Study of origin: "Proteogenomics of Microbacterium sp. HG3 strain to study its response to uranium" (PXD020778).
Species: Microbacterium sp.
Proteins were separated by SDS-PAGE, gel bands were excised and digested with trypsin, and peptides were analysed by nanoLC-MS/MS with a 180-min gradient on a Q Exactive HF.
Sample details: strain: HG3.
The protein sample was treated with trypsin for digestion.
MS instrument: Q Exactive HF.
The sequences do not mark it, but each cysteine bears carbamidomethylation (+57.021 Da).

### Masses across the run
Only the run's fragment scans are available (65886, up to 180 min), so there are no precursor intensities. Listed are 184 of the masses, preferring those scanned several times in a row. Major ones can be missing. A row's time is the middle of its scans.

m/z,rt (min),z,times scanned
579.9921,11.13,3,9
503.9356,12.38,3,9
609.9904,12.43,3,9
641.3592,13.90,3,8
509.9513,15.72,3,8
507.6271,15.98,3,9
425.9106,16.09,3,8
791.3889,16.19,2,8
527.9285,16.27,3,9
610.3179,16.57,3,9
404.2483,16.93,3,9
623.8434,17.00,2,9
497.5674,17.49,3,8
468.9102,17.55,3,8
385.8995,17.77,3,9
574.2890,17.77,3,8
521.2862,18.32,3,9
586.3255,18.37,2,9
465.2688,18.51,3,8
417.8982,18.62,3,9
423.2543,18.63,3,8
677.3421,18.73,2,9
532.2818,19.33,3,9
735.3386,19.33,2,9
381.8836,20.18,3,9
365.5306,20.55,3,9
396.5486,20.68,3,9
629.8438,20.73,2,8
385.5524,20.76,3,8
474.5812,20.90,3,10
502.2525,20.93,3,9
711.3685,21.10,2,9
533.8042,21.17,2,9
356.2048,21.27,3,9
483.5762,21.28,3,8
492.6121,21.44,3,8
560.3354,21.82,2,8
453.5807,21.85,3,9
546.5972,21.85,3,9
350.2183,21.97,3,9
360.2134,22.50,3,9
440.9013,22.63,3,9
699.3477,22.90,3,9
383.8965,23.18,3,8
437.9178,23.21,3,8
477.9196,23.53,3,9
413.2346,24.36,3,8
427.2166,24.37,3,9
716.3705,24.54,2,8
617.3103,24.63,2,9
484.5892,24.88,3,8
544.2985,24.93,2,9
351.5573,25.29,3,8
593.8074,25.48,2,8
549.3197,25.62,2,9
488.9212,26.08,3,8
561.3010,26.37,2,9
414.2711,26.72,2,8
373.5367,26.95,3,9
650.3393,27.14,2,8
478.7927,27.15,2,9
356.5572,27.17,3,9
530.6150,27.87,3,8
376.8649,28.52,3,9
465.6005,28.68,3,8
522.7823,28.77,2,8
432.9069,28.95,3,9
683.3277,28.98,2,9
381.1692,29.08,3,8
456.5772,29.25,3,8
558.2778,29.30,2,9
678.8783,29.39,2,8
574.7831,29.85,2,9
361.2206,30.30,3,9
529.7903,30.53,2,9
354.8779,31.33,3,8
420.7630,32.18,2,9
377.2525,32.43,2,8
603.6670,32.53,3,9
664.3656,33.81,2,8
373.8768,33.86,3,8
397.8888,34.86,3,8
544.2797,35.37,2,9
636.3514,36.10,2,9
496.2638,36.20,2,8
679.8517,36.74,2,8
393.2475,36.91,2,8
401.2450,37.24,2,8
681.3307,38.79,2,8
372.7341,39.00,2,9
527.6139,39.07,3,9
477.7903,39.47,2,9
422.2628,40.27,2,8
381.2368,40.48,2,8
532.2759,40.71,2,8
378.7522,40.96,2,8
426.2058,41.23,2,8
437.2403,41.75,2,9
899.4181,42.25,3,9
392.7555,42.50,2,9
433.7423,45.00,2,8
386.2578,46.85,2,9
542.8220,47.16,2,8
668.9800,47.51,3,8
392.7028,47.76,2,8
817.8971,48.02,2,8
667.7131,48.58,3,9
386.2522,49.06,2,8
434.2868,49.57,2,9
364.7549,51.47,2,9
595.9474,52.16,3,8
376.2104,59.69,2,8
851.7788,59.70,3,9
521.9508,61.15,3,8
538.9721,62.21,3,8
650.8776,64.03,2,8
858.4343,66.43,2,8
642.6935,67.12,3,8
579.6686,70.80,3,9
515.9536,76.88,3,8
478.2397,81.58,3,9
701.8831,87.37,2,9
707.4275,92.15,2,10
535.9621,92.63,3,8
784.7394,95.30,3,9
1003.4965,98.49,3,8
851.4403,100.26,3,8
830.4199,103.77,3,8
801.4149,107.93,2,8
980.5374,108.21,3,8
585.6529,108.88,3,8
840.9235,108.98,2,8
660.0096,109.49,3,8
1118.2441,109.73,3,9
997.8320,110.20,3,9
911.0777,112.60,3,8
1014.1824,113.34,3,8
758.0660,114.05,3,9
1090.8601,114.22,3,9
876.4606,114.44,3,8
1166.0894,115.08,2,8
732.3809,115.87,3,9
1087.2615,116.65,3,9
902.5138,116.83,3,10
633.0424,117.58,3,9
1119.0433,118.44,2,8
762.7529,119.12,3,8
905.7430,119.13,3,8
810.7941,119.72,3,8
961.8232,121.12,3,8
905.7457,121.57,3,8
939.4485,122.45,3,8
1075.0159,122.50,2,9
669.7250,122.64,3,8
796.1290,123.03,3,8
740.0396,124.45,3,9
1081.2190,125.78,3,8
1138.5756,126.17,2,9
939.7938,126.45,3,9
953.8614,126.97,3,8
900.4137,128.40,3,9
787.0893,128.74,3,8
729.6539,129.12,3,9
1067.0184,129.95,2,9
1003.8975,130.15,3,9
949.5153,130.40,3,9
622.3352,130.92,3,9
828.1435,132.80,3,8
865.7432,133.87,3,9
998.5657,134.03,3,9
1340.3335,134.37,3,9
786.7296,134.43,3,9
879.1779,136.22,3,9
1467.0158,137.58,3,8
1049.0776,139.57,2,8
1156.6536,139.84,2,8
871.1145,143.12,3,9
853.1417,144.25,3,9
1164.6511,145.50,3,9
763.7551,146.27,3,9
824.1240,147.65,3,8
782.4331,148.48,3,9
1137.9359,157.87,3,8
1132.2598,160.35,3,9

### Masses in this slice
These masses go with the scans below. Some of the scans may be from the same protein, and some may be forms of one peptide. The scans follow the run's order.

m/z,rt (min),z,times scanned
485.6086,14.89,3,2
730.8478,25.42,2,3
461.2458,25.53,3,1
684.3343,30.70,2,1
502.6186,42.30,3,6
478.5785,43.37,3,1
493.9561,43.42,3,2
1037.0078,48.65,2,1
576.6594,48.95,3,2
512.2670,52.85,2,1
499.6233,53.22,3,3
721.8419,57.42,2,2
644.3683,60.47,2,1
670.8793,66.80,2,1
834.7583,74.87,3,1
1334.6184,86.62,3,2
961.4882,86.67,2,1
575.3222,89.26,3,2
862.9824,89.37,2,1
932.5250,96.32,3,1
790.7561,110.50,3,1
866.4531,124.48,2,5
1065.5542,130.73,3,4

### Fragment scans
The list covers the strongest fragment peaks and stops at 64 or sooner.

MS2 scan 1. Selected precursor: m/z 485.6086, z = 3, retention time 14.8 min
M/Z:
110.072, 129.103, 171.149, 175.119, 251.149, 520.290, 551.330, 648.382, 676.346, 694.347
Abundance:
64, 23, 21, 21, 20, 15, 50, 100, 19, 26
Plausible peptides:
#1 HLVEASGLPPAHVK - highly likely, 90%
Ions assigned:
| m/z | ion |
|---|---|
| 551.330 | y5 |
| 648.382 | y6 +P |
| 251.149 | b2 +HL |
| 694.347 | b7 |
| 129.103 | y1-H2O |
| 676.346 | b7-H2O |
| 110.072 | imm. H |

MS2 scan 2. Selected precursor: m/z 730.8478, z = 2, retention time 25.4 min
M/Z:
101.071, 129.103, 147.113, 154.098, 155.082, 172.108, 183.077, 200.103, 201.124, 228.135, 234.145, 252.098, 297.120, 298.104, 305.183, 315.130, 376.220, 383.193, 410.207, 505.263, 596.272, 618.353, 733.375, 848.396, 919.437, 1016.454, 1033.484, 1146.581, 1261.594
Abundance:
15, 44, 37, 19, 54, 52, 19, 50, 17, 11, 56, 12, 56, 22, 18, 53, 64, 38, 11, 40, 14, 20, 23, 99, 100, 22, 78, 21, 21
Plausible peptides:
#1 QADLNAN(+0.98)DIEAASK - almost certain, 99%
Ions assigned:
| m/z | ion |
|---|---|
| 147.113 | y1 +K |
| 234.145 | y2 +S |
| 305.183 | y3 +A |
| 376.220 | y4 +A |
| 505.263 | y5 +E |
| 618.353 | y6 +I |
| 733.375 | y7 +D |
| 848.396 | y8 +N(+0.98) |
| 919.437 | y9 +A |
| 1033.484 | y10 +N |
| 1261.594 | y12 +DL |
| 200.103 | b2 +QA |
| 315.130 | b3 +D |
| 129.103 | y1-H2O |
| 1016.454 | y10-NH3 |
| 183.077 | b2-NH3 |
| 297.120 | b3-H2O |
| 298.104 | b3-NH3 |
| 410.207 | b4-H2O |
| 596.272 | b6-NH3 |
| 101.071 | a1 |
| 172.108 | a2 |
| 228.135 | internal LN |

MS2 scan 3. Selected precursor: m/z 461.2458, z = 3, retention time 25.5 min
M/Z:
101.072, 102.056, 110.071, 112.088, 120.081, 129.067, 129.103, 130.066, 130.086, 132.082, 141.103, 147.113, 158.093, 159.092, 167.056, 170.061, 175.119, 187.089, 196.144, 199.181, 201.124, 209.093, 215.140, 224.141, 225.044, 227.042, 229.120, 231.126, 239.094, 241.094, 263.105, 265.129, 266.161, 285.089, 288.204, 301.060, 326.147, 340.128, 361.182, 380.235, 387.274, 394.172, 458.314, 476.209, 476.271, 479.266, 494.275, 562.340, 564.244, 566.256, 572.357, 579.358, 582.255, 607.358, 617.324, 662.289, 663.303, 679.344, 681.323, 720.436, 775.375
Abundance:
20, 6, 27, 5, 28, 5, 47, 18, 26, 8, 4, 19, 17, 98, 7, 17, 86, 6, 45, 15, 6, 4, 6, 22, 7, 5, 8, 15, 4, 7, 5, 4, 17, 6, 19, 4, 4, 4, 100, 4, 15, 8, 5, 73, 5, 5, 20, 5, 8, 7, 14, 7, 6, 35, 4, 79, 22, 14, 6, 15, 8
Plausible peptides:
#1 KHVEILWDGER - almost certain, 99%
Source protein: DUF2662 domain-containing protein (F6W70_16695, A0AAD3X210, Microbacterium maritypicum)
Ions assigned:
| m/z | ion |
|---|---|
| 175.119 | y1 +R |
| 361.182 | y3 +GE |
| 476.209 | y4 +D |
| 662.289 | y5 +W |
| 775.375 | y6 +L |
| 266.161 | b2 +KH |
| 494.275 | b4 +VE |
| 607.358 | b5 +I |
| 720.436 | b6 +L |
| 158.093 | y1-NH3 |
| 579.358 | a5 |
| 201.124 | internal VE-CO |
| 229.120 | internal VE |
| 102.056 | imm. E |
| 110.071 | imm. H |
| 112.088 | imm. R-NH3 |
| 159.092 | imm. W |

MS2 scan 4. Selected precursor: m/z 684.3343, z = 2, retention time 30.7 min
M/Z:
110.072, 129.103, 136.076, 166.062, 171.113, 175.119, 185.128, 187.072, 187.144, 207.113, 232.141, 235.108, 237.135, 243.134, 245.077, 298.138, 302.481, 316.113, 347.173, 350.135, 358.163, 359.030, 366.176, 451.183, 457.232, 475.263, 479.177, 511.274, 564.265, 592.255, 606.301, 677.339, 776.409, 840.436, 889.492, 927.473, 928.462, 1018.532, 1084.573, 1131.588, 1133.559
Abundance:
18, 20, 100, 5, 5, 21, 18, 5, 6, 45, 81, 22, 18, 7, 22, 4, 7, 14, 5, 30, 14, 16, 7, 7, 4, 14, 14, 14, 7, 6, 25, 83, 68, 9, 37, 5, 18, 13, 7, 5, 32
Plausible peptides:
#1 YADELVAMKDGR - almost certain, 99%
Source protein: ABC transporter ATP-binding protein (NMQ05_01610, A0ACD4B6V6, Microbacterium maritypicum)
Ions assigned:
| m/z | ion |
|---|---|
| 175.119 | y1 +R |
| 232.141 | y2 +G |
| 475.263 | y4 +KD |
| 606.301 | y5 +M |
| 677.339 | y6 +A |
| 776.409 | y7 +V |
| 889.492 | y8 +L |
| 1018.532 | y9 +E |
| 1133.559 | y10 +D |
| 235.108 | b2 +YA |
| 350.135 | b3 +D |
| 479.177 | b4 +E |
| 592.255 | b5 +L |
| 207.113 | a2 |
| 451.183 | a4 |
| 564.265 | a5 |
| 171.113 | internal VA |
| 187.072 | internal AD |
| 243.134 | internal EL |
| 245.077 | internal DE |
| 316.113 | internal ADE |
| 358.163 | internal DEL |
| 457.232 | internal DELV |
| 136.076 | imm. Y |

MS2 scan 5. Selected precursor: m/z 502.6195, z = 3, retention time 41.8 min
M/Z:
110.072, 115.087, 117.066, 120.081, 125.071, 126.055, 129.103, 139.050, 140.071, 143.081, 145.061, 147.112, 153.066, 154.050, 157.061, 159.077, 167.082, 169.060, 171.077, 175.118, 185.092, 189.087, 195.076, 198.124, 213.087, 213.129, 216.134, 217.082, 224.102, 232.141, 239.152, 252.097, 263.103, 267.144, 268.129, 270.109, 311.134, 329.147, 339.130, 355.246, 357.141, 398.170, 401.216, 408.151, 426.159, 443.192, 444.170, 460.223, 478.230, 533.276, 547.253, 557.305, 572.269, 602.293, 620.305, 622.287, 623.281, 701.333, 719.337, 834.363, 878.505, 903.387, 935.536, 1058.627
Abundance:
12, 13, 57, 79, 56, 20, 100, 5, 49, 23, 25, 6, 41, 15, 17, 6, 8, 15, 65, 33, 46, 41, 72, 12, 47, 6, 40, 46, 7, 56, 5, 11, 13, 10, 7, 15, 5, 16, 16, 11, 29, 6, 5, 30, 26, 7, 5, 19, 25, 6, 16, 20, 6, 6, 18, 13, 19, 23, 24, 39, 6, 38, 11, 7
Plausible peptides:
#1 SEVVRPPLAPLDGR - highly likely, 90%
Source protein: Metallopeptidase family protein (PWF71_10645, A0AAJ5SHD8, Microbacterium maritypicum)
Ions assigned:
| m/z | ion |
|---|---|
| 175.118 | y1 +R |
| 232.141 | y2 +G |
| 557.305 | y5 +PLD |
| 935.536 | y9 |
| 217.082 | b2 +SE |
| 878.505 | b8 |
| 189.087 | a2 |

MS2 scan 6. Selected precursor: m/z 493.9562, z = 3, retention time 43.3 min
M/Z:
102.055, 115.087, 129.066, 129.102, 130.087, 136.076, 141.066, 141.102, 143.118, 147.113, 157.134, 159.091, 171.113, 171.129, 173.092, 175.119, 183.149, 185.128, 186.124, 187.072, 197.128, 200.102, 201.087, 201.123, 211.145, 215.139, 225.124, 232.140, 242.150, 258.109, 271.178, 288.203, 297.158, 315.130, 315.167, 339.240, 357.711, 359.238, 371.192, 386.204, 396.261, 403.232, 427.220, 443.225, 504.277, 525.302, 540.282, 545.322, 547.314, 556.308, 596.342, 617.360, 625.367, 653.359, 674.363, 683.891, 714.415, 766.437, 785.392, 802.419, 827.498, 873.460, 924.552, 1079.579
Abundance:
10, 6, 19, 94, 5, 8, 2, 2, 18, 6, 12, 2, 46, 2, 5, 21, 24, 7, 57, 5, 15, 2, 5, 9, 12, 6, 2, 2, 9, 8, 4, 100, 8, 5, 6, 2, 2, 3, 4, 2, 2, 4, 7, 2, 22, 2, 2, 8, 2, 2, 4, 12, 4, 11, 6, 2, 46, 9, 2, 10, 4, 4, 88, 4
Plausible peptides:
#1 LGAEGKPLPITDLR - almost certain, 99%
Ions assigned:
| m/z | ion |
|---|---|
| 175.119 | y1 +R |
| 288.203 | y2 +L |
| 403.232 | y3 +D |
| 504.277 | y4 +T |
| 617.360 | y5 +I |
| 714.415 | y6 +P |
| 357.711 | y6^2 |
| 827.498 | y7 +L |
| 924.552 | y8 +P |
| 683.891 | y13^2 |
| 171.113 | b2 +LG |
| 242.150 | b3 +A |
| 371.192 | b4 +E |
| 556.308 | b6 +GK |
| 653.359 | b7 +P |
| 271.178 | y2-NH3 |
| 386.204 | y3-NH3 |
| 143.118 | a2 |
| 625.367 | a7 |
| 129.066 | internal GA |
| 173.092 | internal AE-CO |
| 183.149 | internal PL-CO |
| 186.124 | internal GK |
| 187.072 | internal EG |
| 197.128 | internal IT-H2O |
| 201.087 | internal AE |
| 211.145 | internal PL |
| 215.139 | internal IT |
| 258.109 | internal GAE |
| 297.158 | internal EGK-H2O |
| 315.130 | internal GAEG |
| 315.167 | internal EGK |
| 339.240 | internal KPL |
| 396.261 | internal GKPL |
| 427.220 | internal PITD |
| 102.055 | imm. E |
Likely interfering peptide: LAQEWALR [z=2] - b2 185.128, y3 359.238, y4 545.322, y5 674.363, y6 802.419, y7 873.460

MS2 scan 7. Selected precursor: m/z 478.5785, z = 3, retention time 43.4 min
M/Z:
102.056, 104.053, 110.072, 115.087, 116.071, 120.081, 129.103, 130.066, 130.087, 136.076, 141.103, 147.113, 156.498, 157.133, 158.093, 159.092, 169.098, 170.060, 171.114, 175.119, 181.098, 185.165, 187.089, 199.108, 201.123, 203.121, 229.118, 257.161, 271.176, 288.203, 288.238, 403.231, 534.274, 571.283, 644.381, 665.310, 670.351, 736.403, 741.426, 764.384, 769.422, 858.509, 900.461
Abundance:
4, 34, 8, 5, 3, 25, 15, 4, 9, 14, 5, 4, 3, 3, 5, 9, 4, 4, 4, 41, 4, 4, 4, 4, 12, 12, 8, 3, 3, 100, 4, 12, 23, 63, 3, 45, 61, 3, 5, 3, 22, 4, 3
Plausible peptides:
#1 TTRPDVVMMDIR - almost certain, 99%
Ions assigned:
| m/z | ion |
|---|---|
| 175.119 | y1 +R |
| 288.203 | y2 +I |
| 403.231 | y3 +D |
| 534.274 | y4 +M |
| 665.310 | y5 +M |
| 764.384 | y6 +V |
| 571.283 | b5 |
| 670.351 | b6 +V |
| 769.422 | b7 +V |
| 900.461 | b8 +M |
| 158.093 | y1-NH3 |
| 271.176 | y2-NH3 |
| 741.426 | a7 |
| 201.123 | internal DI-CO |
| 229.118 | internal DI |
| 104.053 | imm. M |

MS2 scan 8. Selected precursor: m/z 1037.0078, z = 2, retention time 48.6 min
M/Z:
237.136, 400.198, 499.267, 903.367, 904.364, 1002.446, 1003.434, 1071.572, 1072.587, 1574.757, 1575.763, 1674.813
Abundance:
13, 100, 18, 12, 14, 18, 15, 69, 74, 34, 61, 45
Plausible peptides:
#1 VYHVCDEVPAIQTGSEIR - about even, 60%
#2 other - about even, 40%
Ions assigned:
| m/z | ion |
|---|---|
| 1071.572 | y10 |
| 1574.757 | y14 |
| 400.198 | b3 +VYH |
| 499.267 | b4 +V |
| 903.367 | b7 +CDE |
| 1002.446 | b8 +V |
| 237.136 | internal HV |
| 1575.763 | y14 isotope |

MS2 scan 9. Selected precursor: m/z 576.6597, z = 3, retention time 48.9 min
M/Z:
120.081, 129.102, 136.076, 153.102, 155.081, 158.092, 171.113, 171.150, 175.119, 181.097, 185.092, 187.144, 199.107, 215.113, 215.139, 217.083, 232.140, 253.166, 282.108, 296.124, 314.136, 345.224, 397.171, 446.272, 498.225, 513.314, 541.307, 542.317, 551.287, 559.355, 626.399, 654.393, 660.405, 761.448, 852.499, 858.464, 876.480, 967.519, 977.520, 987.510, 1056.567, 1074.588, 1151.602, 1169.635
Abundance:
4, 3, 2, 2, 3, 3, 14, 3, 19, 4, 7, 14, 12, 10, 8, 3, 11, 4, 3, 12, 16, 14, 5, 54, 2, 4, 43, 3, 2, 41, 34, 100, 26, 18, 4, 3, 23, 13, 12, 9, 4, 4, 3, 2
Plausible peptides:
#1 LREAALPTDTTITIGR - almost certain, 99%
Source protein: DUF2662 domain-containing protein (F6W70_16695, A0AAD3X210, Microbacterium maritypicum)
Ions assigned:
| m/z | ion |
|---|---|
| 175.119 | y1 +R |
| 232.140 | y2 +G |
| 345.224 | y3 +I |
| 446.272 | y4 +T |
| 559.355 | y5 +I |
| 660.405 | y6 +T |
| 761.448 | y7 +T |
| 876.480 | y8 +D |
| 977.520 | y9 +T |
| 1074.588 | y10 +P |
| 541.307 | b5 |
| 654.393 | b6 +L |
| 852.499 | b8 +PT |
| 967.519 | b9 +D |
| 158.092 | y1-NH3 |
| 215.113 | y2-NH3 |
| 858.464 | y8-H2O |
| 1056.567 | y10-H2O |
| 253.166 | b2-NH3 |
| 1151.602 | b11-H2O |
| 513.314 | a5 |
| 626.399 | a6 |
| 171.113 | internal IG |
| 181.097 | internal PT-H2O |
| 187.144 | internal TI-CO |
| 199.107 | internal PT |
| 215.139 | internal TI |
| 217.083 | internal TD |
| 296.124 | internal PTD-H2O |
| 314.136 | internal PTD |

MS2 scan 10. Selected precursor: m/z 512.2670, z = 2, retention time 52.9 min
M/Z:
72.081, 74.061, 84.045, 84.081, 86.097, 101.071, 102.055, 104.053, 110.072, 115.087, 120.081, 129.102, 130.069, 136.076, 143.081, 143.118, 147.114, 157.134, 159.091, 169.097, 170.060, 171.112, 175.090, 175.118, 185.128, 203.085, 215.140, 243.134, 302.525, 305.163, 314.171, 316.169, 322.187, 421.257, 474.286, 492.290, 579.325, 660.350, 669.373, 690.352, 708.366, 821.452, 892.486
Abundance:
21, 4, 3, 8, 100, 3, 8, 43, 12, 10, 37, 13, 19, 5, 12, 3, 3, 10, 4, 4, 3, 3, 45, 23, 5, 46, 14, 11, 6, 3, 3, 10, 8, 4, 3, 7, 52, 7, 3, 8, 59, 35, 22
Plausible peptides:
#1 MAIESAVFR - almost certain, 99%
Source protein: Metallopeptidase family protein (PWF71_10645, A0AAJ5SHD8, Microbacterium maritypicum)
Ions assigned:
| m/z | ion |
|---|---|
| 175.118 | y1 +R |
| 322.187 | y2 +F |
| 421.257 | y3 +V |
| 492.290 | y4 +A |
| 579.325 | y5 +S |
| 708.366 | y6 +E |
| 821.452 | y7 +I |
| 892.486 | y8 +A |
| 203.085 | b2 +MA |
| 316.169 | b3 +I |
| 305.163 | y2-NH3 |
| 690.352 | y6-H2O |
| 175.090 | a2 |
| 143.118 | internal AV-CO |
| 157.134 | internal AI-CO |
| 171.112 | internal AV |
| 185.128 | internal AI |
| 215.140 | internal IE-CO |
| 243.134 | internal IE |
| 314.171 | internal AIE |
| 72.081 | imm. V |
| 84.045 | imm. E-H2O |
| 86.097 | imm. L/I |
| 102.055 | imm. E |
| 104.053 | imm. M |
| 120.081 | imm. F |

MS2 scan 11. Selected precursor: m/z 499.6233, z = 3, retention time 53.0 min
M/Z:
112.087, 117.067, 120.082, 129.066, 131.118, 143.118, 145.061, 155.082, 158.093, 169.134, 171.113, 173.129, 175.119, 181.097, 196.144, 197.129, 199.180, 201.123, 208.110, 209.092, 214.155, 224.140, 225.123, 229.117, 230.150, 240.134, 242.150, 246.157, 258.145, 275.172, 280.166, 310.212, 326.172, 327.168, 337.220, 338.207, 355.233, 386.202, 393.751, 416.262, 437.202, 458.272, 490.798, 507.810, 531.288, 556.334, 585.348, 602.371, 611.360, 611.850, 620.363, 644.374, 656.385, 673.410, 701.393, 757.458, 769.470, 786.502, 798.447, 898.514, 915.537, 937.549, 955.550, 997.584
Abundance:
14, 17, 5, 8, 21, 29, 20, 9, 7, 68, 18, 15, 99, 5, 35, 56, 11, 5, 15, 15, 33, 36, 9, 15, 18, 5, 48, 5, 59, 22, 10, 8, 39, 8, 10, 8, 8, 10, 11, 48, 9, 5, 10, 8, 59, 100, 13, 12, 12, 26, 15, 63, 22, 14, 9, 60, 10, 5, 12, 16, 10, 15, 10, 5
Plausible peptides:
#1 SGIQPVEIASALRR - almost certain, 99%
Source protein: DUF2662 domain-containing protein (F6W70_16695, A0AAD3X210, Microbacterium maritypicum)
Ions assigned:
| m/z | ion |
|---|---|
| 175.119 | y1 +R |
| 602.371 | y5 |
| 673.410 | y6 +A |
| 786.502 | y7 +I |
| 393.751 | y7^2 |
| 915.537 | y8 +E |
| 458.272 | y8^2 |
| 507.810 | y9^2 +V |
| 556.334 | y10^2 +P |
| 620.363 | y11^2 +Q |
| 145.061 | b2 +SG |
| 258.145 | b3 +I |
| 386.202 | b4 +Q |
| 158.093 | y1-NH3 |
| 585.348 | y5-NH3 |
| 656.385 | y6-NH3 |
| 769.470 | y7-NH3 |
| 898.514 | y8-NH3 |
| 997.584 | y9-NH3 |
| 611.360 | y11-H2O^2 |
| 611.850 | y11-NH3^2 |
| 240.134 | b3-H2O |
| 117.067 | a2 |
| 230.150 | a3 |
| 326.172 | internal PVE |
| 112.087 | imm. R-NH3 |
Likely interfering peptide: QLIIDGIAR [z=2] - b2 242.150, y2 246.157, b3 355.233, y4 416.262, y5 531.288, y6 644.374, y7 757.458

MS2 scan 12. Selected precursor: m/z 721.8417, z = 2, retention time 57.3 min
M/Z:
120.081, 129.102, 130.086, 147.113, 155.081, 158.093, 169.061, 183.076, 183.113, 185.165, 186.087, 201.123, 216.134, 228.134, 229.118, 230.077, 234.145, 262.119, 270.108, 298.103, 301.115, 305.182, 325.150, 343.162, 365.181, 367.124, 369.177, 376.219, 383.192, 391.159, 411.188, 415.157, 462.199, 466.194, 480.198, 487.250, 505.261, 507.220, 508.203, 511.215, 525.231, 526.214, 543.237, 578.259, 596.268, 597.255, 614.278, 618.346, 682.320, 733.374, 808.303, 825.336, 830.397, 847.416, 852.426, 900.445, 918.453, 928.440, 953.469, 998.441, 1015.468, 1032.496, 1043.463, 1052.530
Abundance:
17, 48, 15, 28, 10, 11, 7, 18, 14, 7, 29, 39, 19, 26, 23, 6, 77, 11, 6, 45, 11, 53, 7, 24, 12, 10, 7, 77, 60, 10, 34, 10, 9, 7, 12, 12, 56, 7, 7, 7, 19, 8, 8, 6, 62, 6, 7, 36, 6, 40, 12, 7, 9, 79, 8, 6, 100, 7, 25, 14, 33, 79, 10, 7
Compared with scan 2, the neutral mass is about 18.01 Da lighter. Shared peaks include scan 2's y1, y2, y3, y4, y5, y6 and y7.
Plausible peptides:
#1 (-17.03)-QADLNANDIEAASK - almost certain, 99%
Ions assigned:
| m/z | ion |
|---|---|
| 147.113 | y1 +K |
| 234.145 | y2 +S |
| 305.182 | y3 +A |
| 376.219 | y4 +A |
| 505.261 | y5 +E |
| 618.346 | y6 +I |
| 733.374 | y7 +D |
| 847.416 | y8 +N |
| 918.453 | y9 +A |
| 1032.496 | y10 +N |
| 183.076 | b2 +(-17.03)-QA |
| 298.103 | b3 +D |
| 411.188 | b4 +L |
| 525.231 | b5 +N |
| 596.268 | b6 +A |
| 825.336 | b8 +ND |
| 129.102 | y1-H2O |
| 130.086 | y1-NH3 |
| 216.134 | y2-H2O |
| 487.250 | y5-H2O |
| 830.397 | y8-NH3 |
| 900.445 | y9-H2O |
| 1015.468 | y10-NH3 |
| 507.220 | b5-H2O |
| 508.203 | b5-NH3 |
| 578.259 | b6-H2O |
| 155.081 | a2 |
| 270.108 | a3 |
| 383.192 | a4 |
| 158.093 | internal NA-CO |
| 186.087 | internal NA |
| 201.123 | internal DL-CO |
| 228.134 | internal LN |
| 229.118 | internal DL |
| 230.077 | internal ND |
| 301.115 | internal AND |
| 343.162 | internal DLN |
| 415.157 | internal NAND |
Likely interfering peptide: FNEVTAVSDFSAR [z=2] - b2 262.119, b3 391.159, y6 682.320, y8 852.426, y9 953.469

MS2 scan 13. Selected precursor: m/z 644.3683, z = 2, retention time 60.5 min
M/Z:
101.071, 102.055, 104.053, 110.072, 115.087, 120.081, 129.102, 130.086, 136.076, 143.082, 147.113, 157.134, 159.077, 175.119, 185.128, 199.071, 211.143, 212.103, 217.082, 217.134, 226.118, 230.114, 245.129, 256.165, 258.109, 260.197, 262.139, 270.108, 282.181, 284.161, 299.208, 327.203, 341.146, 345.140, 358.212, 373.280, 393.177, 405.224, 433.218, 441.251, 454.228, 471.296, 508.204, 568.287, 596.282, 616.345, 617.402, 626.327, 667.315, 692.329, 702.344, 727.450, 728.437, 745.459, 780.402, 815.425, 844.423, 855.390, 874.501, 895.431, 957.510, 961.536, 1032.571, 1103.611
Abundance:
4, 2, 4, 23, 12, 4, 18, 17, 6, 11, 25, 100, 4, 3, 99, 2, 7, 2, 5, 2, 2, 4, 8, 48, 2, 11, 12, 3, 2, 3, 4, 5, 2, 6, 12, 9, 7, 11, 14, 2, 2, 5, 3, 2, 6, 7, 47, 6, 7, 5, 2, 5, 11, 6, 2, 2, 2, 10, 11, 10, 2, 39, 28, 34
Plausible peptides:
#1 ALAASEQPFLLK - almost certain, 99%
Source protein: isochorismate synthase (F6W70_02810, A0AAD3X336, Microbacterium maritypicum)
Ions assigned:
| m/z | ion |
|---|---|
| 147.113 | y1 +K |
| 260.197 | y2 +L |
| 373.280 | y3 +L |
| 617.402 | y5 +PF |
| 745.459 | y6 +Q |
| 874.501 | y7 +E |
| 961.536 | y8 +S |
| 1032.571 | y9 +A |
| 1103.611 | y10 +A |
| 185.128 | b2 +AL |
| 256.165 | b3 +A |
| 327.203 | b4 +A |
| 129.102 | y1-H2O |
| 130.086 | y1-NH3 |
| 728.437 | y6-NH3 |
| 157.134 | a2 |
| 299.208 | a4 |
| 115.087 | internal AA-CO |
| 143.082 | internal AA |
| 159.077 | internal AS |
| 199.071 | internal SE-H2O |
| 212.103 | internal AAS-H2O |
| 217.082 | internal SE |
| 217.134 | internal PF-CO |
| 226.118 | internal QP |
| 230.114 | internal AAS |
| 245.129 | internal PF |
| 258.109 | internal EQ |
| 345.140 | internal SEQ |
| 358.212 | internal PFL |
| 471.296 | internal PFLL |
| 101.071 | imm. Q |
| 102.055 | imm. E |
| 120.081 | imm. F |

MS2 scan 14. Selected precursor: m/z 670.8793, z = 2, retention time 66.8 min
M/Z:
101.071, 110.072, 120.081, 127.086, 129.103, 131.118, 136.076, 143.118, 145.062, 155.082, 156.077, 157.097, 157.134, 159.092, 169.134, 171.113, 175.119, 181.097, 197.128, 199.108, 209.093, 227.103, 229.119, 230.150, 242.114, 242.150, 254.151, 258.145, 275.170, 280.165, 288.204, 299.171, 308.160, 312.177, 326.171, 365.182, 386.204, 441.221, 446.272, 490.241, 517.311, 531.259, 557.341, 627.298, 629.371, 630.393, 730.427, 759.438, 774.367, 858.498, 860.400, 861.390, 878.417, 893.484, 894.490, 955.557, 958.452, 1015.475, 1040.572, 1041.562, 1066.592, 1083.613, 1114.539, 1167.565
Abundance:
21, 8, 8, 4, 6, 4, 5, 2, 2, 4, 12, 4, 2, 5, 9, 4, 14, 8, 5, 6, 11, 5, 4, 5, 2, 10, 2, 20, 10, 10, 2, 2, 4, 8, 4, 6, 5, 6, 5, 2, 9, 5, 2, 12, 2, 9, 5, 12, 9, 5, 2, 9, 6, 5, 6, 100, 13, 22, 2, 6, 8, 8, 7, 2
Compared with scan 11, this peptide measures about 156.10 Da lighter. Shared peaks include scan 11's b2, b3, b4 and y1. Shifted by that mass: that scan's y5 to 446.272 (y4 here), y6 to 517.311 (y5 here), y7 to 630.393 (y6 here), y8 to 759.438 (y7 here).
Plausible peptides:
#1 SGIQPVEIASALR - almost certain, 99%
Source protein: DUF2662 domain-containing protein (F6W70_16695, A0AAD3X210, Microbacterium maritypicum)
Ions assigned:
| m/z | ion |
|---|---|
| 175.119 | y1 +R |
| 288.204 | y2 +L |
| 446.272 | y4 +SA |
| 517.311 | y5 +A |
| 630.393 | y6 +I |
| 759.438 | y7 +E |
| 858.498 | y8 +V |
| 955.557 | y9 +P |
| 1083.613 | y10 +Q |
| 145.062 | b2 +SG |
| 258.145 | b3 +I |
| 386.204 | b4 +Q |
| 1066.592 | y10-NH3 |
| 230.150 | a3 |
| 299.171 | internal GIQ |
| 308.160 | internal PVE-H2O |
| 326.171 | internal PVE |
| 101.071 | imm. Q |

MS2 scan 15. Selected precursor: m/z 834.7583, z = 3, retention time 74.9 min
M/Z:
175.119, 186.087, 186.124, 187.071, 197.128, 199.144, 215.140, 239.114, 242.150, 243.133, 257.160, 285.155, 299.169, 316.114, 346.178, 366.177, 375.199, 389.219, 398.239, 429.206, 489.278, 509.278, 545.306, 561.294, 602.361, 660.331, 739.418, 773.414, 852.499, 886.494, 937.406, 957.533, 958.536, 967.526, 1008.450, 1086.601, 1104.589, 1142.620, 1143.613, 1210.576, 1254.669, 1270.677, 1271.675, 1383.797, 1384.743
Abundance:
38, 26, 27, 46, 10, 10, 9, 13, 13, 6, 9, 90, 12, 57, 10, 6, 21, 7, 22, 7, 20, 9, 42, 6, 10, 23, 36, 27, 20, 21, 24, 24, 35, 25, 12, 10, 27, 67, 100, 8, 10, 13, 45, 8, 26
Plausible peptides:
#1 DAEIDGKQAEDLLHDIHITVNR - highly likely, 90%
Source protein: Serine hydroxymethyltransferase (NMQ05_05625, A0ACD4B882, Microbacterium maritypicum)
Ions assigned:
| m/z | ion |
|---|---|
| 175.119 | y1 +R |
| 489.278 | y4 +TVN |
| 602.361 | y5 +I |
| 739.418 | y6 +H |
| 852.499 | y7 +I |
| 967.526 | y8 +D |
| 1104.589 | y9 +H |
| 187.071 | b2 +DA |
| 316.114 | b3 +E |
| 366.177 | internal LHD |
| 429.206 | internal DGKQ |
Likely interfering peptide: VGQLQGQALLDGLAER [z=2] - b3 285.155, y3 375.199, b4 398.239, y5 545.306, y6 660.331, y7 773.414, y8 886.494, y9 957.533, y11 1142.620, y12 1270.677

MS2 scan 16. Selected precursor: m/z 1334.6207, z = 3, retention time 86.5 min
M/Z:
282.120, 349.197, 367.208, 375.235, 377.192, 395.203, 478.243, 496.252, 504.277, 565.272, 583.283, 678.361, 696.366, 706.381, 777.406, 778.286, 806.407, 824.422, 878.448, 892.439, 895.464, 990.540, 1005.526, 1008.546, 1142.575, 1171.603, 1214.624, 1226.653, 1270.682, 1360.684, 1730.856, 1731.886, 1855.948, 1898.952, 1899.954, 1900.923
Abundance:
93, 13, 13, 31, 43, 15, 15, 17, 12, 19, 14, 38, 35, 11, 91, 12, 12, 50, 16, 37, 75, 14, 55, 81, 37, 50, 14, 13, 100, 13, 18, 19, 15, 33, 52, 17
Plausible peptides: unknown

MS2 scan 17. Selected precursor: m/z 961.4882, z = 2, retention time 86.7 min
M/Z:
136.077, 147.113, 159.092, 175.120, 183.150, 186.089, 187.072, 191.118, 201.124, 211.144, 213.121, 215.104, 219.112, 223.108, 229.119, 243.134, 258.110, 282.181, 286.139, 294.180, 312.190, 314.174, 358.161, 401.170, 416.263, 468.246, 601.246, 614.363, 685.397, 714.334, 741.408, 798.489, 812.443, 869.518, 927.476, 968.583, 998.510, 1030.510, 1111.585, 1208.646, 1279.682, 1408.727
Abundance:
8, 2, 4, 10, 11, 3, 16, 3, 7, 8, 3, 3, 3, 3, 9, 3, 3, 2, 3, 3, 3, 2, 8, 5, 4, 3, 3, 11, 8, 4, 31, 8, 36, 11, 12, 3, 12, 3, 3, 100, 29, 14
Plausible peptides:
#1 GEVDLEAPLADAPPMGLAR - almost certain, 99%
Source protein: Alpha-ketoacid dehydrogenase subunit beta (NMQ05_09280, A0ACD4B147, Microbacterium maritypicum)
Ions assigned:
| m/z | ion |
|---|---|
| 175.120 | y1 +R |
| 416.263 | y4 +GLA |
| 741.408 | y7 +PPM |
| 812.443 | y8 +A |
| 927.476 | y9 +D |
| 998.510 | y10 +A |
| 1111.585 | y11 +L |
| 1208.646 | y12 +P |
| 1279.682 | y13 +A |
| 1408.727 | y14 +E |
| 187.072 | b2 +GE |
| 286.139 | b3 +V |
| 401.170 | b4 +D |
| 714.334 | b7 +LEA |
| 183.150 | internal PL-CO |
| 201.124 | internal EV-CO |
| 211.144 | internal PL |
| 215.104 | internal VD |
| 229.119 | internal EV |
| 243.134 | internal LE |
| 258.110 | internal ADA |
| 282.181 | internal APL |
| 314.174 | internal LEA |
| 358.161 | internal DLE |
| 468.246 | internal PLADA |

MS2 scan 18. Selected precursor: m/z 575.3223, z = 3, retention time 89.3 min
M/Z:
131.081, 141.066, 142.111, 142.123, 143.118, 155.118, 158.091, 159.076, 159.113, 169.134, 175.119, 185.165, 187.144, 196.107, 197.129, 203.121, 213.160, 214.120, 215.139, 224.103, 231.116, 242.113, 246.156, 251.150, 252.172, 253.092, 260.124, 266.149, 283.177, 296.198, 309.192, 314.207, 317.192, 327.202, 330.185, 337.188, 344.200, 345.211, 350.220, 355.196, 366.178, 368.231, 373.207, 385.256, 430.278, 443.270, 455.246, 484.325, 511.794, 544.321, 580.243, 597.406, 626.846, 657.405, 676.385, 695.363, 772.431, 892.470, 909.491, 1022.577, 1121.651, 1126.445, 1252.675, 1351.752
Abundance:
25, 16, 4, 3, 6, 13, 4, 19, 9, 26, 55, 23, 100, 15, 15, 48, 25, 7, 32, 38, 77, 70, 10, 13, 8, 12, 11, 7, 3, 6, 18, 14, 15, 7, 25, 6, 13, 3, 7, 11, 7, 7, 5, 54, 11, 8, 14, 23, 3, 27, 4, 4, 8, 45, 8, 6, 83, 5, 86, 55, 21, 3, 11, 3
Plausible peptides:
#1 GTTIVMVLHDLNLAAR - almost certain, 99%
Source protein: ABC transporter ATP-binding protein (NMQ05_01610, A0ACD4B6V6, Microbacterium maritypicum)
Ions assigned:
| m/z | ion |
|---|---|
| 175.119 | y1 +R |
| 246.156 | y2 +A |
| 317.192 | y3 +A |
| 430.278 | y4 +L |
| 544.321 | y5 +N |
| 657.405 | y6 +L |
| 772.431 | y7 +D |
| 909.491 | y8 +H |
| 455.246 | y8^2 |
| 1022.577 | y9 +L |
| 511.794 | y9^2 |
| 1121.651 | y10 +V |
| 1252.675 | y11 +M |
| 626.846 | y11^2 |
| 1351.752 | y12 +V |
| 676.385 | y12^2 |
| 159.076 | b2 +GT |
| 260.124 | b3 +T |
| 373.207 | b4 +I |
| 158.091 | y1-NH3 |
| 892.470 | y8-NH3 |
| 141.066 | b2-H2O |
| 242.113 | b3-H2O |
| 355.196 | b4-H2O |
| 131.081 | a2 |
| 345.211 | a4 |
| 185.165 | internal IV-CO |
| 187.144 | internal TI-CO |
| 197.129 | internal TI-H2O |
| 203.121 | internal VM-CO |
| 213.160 | internal IV |
| 215.139 | internal TI |
| 231.116 | internal VM |
| 251.150 | internal LH |
| 253.092 | internal HD |
| 296.198 | internal TIV-H2O |
| 314.207 | internal TIV |
| 330.185 | internal VMV |
| 344.200 | internal IVM |
| 350.220 | internal VLH |
| 366.178 | internal LHD |
| 443.270 | internal IVMV |

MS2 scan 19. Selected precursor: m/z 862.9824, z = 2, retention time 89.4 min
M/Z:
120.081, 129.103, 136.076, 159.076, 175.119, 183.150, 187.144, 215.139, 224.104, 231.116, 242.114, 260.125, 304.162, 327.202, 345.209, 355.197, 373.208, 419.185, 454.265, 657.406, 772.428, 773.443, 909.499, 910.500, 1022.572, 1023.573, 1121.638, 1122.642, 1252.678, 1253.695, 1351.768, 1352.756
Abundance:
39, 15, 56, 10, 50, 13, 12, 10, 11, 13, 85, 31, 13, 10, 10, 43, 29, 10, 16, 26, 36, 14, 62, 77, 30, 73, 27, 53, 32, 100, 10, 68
Plausible peptides:
#1 GTTIVMVLHDLNLAAR with an M+1 precursor - almost certain, 99%
Source protein: ABC transporter ATP-binding protein (NMQ05_01610, A0ACD4B6V6, Microbacterium maritypicum)
Ions assigned:
| m/z | ion |
|---|---|
| 175.119 | y1 +R |
| 657.406 | y6 |
| 772.428 | y7 +D |
| 909.499 | y8 +H |
| 1022.572 | y9 +L |
| 1121.638 | y10 +V |
| 1252.678 | y11 +M |
| 1351.768 | y12 +V |
| 159.076 | b2 +GT |
| 260.125 | b3 +T |
| 373.208 | b4 +I |
| 242.114 | b3-H2O |
| 355.197 | b4-H2O |
| 454.265 | b5-H2O |
| 187.144 | internal TI-CO |
| 215.139 | internal TI |
| 231.116 | internal VM |
| 910.500 | y8 isotope |
| 1023.573 | y9 isotope |
| 1122.642 | y10 isotope |

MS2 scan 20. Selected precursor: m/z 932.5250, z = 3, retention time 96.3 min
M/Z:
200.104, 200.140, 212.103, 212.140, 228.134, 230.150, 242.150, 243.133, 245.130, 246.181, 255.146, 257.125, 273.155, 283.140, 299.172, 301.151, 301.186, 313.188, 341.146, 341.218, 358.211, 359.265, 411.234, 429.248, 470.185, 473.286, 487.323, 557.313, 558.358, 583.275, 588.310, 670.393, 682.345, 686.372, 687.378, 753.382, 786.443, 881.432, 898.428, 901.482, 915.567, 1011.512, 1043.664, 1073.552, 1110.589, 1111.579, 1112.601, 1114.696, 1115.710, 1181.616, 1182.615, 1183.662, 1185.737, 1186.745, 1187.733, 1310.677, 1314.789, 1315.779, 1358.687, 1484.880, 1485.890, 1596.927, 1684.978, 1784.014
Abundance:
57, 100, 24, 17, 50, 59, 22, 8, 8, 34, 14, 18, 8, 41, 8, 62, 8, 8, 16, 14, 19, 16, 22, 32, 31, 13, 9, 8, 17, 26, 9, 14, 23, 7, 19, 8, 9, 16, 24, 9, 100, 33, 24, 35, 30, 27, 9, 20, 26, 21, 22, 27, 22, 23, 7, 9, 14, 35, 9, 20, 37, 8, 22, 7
Plausible peptides: no confident match
Part of the spectrum fits: AGATKPNEEIVAQGLEAAKPFIAQLVK [z=3] - b3 200.104, y2 246.181, b4 301.151, y3 359.265, b5 429.248, y4 487.323, y5 558.358, b9 898.428, y8 915.567, b10 1011.512, y9 1043.664, y10 1114.696, b12 1181.616, y11 1185.737, y14 1484.880

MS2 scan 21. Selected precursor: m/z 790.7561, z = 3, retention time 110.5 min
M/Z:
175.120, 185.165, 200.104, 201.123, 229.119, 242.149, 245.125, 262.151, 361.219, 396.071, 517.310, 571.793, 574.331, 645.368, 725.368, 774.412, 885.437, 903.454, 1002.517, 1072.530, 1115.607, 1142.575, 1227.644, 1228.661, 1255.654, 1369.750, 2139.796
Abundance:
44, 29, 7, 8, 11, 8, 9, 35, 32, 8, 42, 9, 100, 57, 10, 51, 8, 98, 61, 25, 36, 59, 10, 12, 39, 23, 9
Plausible peptides:
#1 GLRPWDFAAGALLVEEAGGVVSR - almost certain, 99%
Source protein: Inositol-1-monophosphatase (F6W70_13610, A0AAD3X3D8, Microbacterium maritypicum)
Ions assigned:
| m/z | ion |
|---|---|
| 175.120 | y1 +R |
| 262.151 | y2 +S |
| 361.219 | y3 +V |
| 517.310 | y5 +GV |
| 574.331 | y6 +G |
| 645.368 | y7 +A |
| 774.412 | y8 +E |
| 903.454 | y9 +E |
| 1002.517 | y10 +V |
| 1115.607 | y11 +L |
| 725.368 | b6 |
| 1142.575 | b11 |
| 571.793 | b11^2 |
| 1255.654 | b12 +L |
| 245.125 | y2-NH3 |
| 885.437 | y9-H2O |
| 200.104 | internal AAG |
| 201.123 | internal VE-CO |
| 229.119 | internal VE |
| 242.149 | internal GAL |

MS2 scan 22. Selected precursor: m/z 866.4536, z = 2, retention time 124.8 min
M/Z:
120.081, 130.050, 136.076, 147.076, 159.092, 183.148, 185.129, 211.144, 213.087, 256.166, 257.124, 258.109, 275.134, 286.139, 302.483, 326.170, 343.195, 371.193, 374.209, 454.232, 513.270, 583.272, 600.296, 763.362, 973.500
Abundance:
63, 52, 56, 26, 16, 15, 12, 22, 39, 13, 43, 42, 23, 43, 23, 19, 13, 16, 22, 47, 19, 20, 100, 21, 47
Plausible peptides:
#1 VDALAAAFPLYPDLQQ - highly likely, 90%
Source protein: Serine hydroxymethyltransferase (NMQ05_05625, A0ACD4B882, Microbacterium maritypicum)
Ions assigned:
| m/z | ion |
|---|---|
| 147.076 | y1 +Q |
| 275.134 | y2 +Q |
| 600.296 | y5 +PDL |
| 763.362 | y6 +Y |
| 973.500 | y8 +PL |
| 286.139 | b3 +VDA |
| 130.050 | y1-NH3 |
| 257.124 | y2-H2O |
| 258.109 | y2-NH3 |
| 371.193 | y3-NH3 |
| 583.272 | y5-NH3 |
| 183.148 | internal PL-CO |
| 185.129 | internal AL |
| 211.144 | internal PL |
| 213.087 | internal PD |
| 256.166 | internal ALA |
| 326.170 | internal PDL |
| 374.209 | internal PLY |
| 454.232 | internal PDLQ |
| 120.081 | imm. F |
| 136.076 | imm. Y |

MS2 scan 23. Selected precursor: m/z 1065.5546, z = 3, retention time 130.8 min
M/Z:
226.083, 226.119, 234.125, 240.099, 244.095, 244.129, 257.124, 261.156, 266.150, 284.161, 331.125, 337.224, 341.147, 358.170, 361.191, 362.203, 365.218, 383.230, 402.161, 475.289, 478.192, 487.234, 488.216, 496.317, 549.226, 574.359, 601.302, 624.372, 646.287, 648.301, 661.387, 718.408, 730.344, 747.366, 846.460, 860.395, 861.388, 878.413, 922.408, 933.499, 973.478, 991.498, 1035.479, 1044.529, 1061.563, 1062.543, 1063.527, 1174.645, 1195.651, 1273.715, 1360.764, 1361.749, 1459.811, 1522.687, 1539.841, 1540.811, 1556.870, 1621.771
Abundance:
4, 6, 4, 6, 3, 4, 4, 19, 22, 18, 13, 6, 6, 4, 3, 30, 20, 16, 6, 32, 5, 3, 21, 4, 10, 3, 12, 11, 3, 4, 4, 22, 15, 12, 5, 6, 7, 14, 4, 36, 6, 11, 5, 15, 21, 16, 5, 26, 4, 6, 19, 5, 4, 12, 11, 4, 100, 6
Plausible peptides:
#1 QQTFLEMIASENFVPVSVLQSQGSVLTNK - almost certain, 99%
Source protein: Serine hydroxymethyltransferase (NMQ05_05625, A0ACD4B882, Microbacterium maritypicum)
Ions assigned:
| m/z | ion |
|---|---|
| 261.156 | y2 +NK |
| 362.203 | y3 +T |
| 475.289 | y4 +L |
| 574.359 | y5 +V |
| 661.387 | y6 +S |
| 718.408 | y7 +G |
| 846.460 | y8 +Q |
| 933.499 | y9 +S |
| 1061.563 | y10 +Q |
| 1174.645 | y11 +L |
| 1273.715 | y12 +V |
| 1360.764 | y13 +S |
| 1459.811 | y14 +V |
| 1556.870 | y15 +P |
| 257.124 | b2 +QQ |
| 358.170 | b3 +T |
| 747.366 | b6 +FLE |
| 878.413 | b7 +M |
| 991.498 | b8 +I |
| 1062.543 | b9 +A |
| 244.129 | y2-NH3 |
| 1539.841 | y15-NH3 |
| 240.099 | b2-NH3 |
| 341.147 | b3-NH3 |
| 487.234 | b4-H2O |
| 488.216 | b4-NH3 |
| 601.302 | b5-NH3 |
| 730.344 | b6-NH3 |
| 860.395 | b7-H2O |
| 861.388 | b7-NH3 |
| 973.478 | b8-H2O |
| 1044.529 | b9-H2O |
| 1522.687 | b13-NH3 |
| 1621.771 | b14-NH3 |
| 226.083 | internal EN-H2O |
| 244.095 | internal EN |
| 266.150 | internal PVS-H2O |
| 284.161 | internal PVS |
| 331.125 | internal SEN |
| 383.230 | internal VPVS |
| 402.161 | internal ASEN |
| 478.192 | internal SENF |
| 496.317 | internal PVSVL |
| 624.372 | internal PVSVLQ |

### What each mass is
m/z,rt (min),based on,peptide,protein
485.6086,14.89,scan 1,HLVEASGLPPAHVK,-
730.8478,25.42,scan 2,QADLNAN(+0.98)DIEAASK,-
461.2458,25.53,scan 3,KHVEILWDGER,DUF2662 domain-containing protein (A0AAD3X210)
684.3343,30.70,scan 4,YADELVAMKDGR,ABC transporter ATP-binding protein (A0ACD4B6V6)
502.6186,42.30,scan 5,SEVVRPPLAPLDGR,Metallopeptidase family protein (A0AAJ5SHD8)
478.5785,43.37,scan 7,TTRPDVVMMDIR,-
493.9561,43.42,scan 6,LGAEGKPLPITDLR,-
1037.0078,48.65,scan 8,VYHVCDEVPAIQTGSEIR (uncertain),-
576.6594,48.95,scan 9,LREAALPTDTTITIGR,DUF2662 domain-containing protein (A0AAD3X210)
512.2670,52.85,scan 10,MAIESAVFR,Metallopeptidase family protein (A0AAJ5SHD8)
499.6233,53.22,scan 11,SGIQPVEIASALRR,DUF2662 domain-containing protein (A0AAD3X210)
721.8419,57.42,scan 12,(-17.03)-QADLNANDIEAASK,-
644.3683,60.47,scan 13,ALAASEQPFLLK,isochorismate synthase (A0AAD3X336)
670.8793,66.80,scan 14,SGIQPVEIASALR,DUF2662 domain-containing protein (A0AAD3X210)
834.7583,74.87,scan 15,DAEIDGKQAEDLLHDIHITVNR,Serine hydroxymethyltransferase (A0ACD4B882)
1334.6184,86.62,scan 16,unlabelled,-
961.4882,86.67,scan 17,GEVDLEAPLADAPPMGLAR,Alpha-ketoacid dehydrogenase subunit beta (A0ACD4B147)
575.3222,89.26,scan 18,GTTIVMVLHDLNLAAR,ABC transporter ATP-binding protein (A0ACD4B6V6)
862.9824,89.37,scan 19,GTTIVMVLHDLNLAAR with an M+1 precursor,ABC transporter ATP-binding protein (A0ACD4B6V6)
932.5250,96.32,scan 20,unlabelled,-
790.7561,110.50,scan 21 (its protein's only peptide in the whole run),GLRPWDFAAGALLVEEAGGVVSR,Inositol-1-monophosphatase (A0AAD3X3D8) (rests on one peptide)
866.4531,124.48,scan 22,VDALAAAFPLYPDLQQ,Serine hydroxymethyltransferase (A0ACD4B882)
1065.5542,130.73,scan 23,QQTFLEMIASENFVPVSVLQSQGSVLTNK,Serine hydroxymethyltransferase (A0ACD4B882)

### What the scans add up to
- Scans 3, 9, 11 and 14: 4 peptides of DUF2662 domain-containing protein (F6W70_16695, A0AAD3X210, Microbacterium maritypicum). These scans cover residues 52-65, 193-203 and 222-237 of its 268 residues.
- Scans 4, 18 and 19: 2 peptides of ABC transporter ATP-binding protein (NMQ05_01610, A0ACD4B6V6, Microbacterium maritypicum). These scans cover residues 193-220 of its 266 residues.
- Scans 5 and 10: 2 peptides of Metallopeptidase family protein (PWF71_10645, A0AAJ5SHD8, Microbacterium maritypicum). These scans cover residues 28-41 and 117-125 of its 142 residues.
- Scans 15, 22 and 23: 3 peptides of Serine hydroxymethyltransferase (NMQ05_05625, A0ACD4B882, Microbacterium maritypicum). These scans cover residues 28-56, 331-352 and 409-424 of its 424 residues.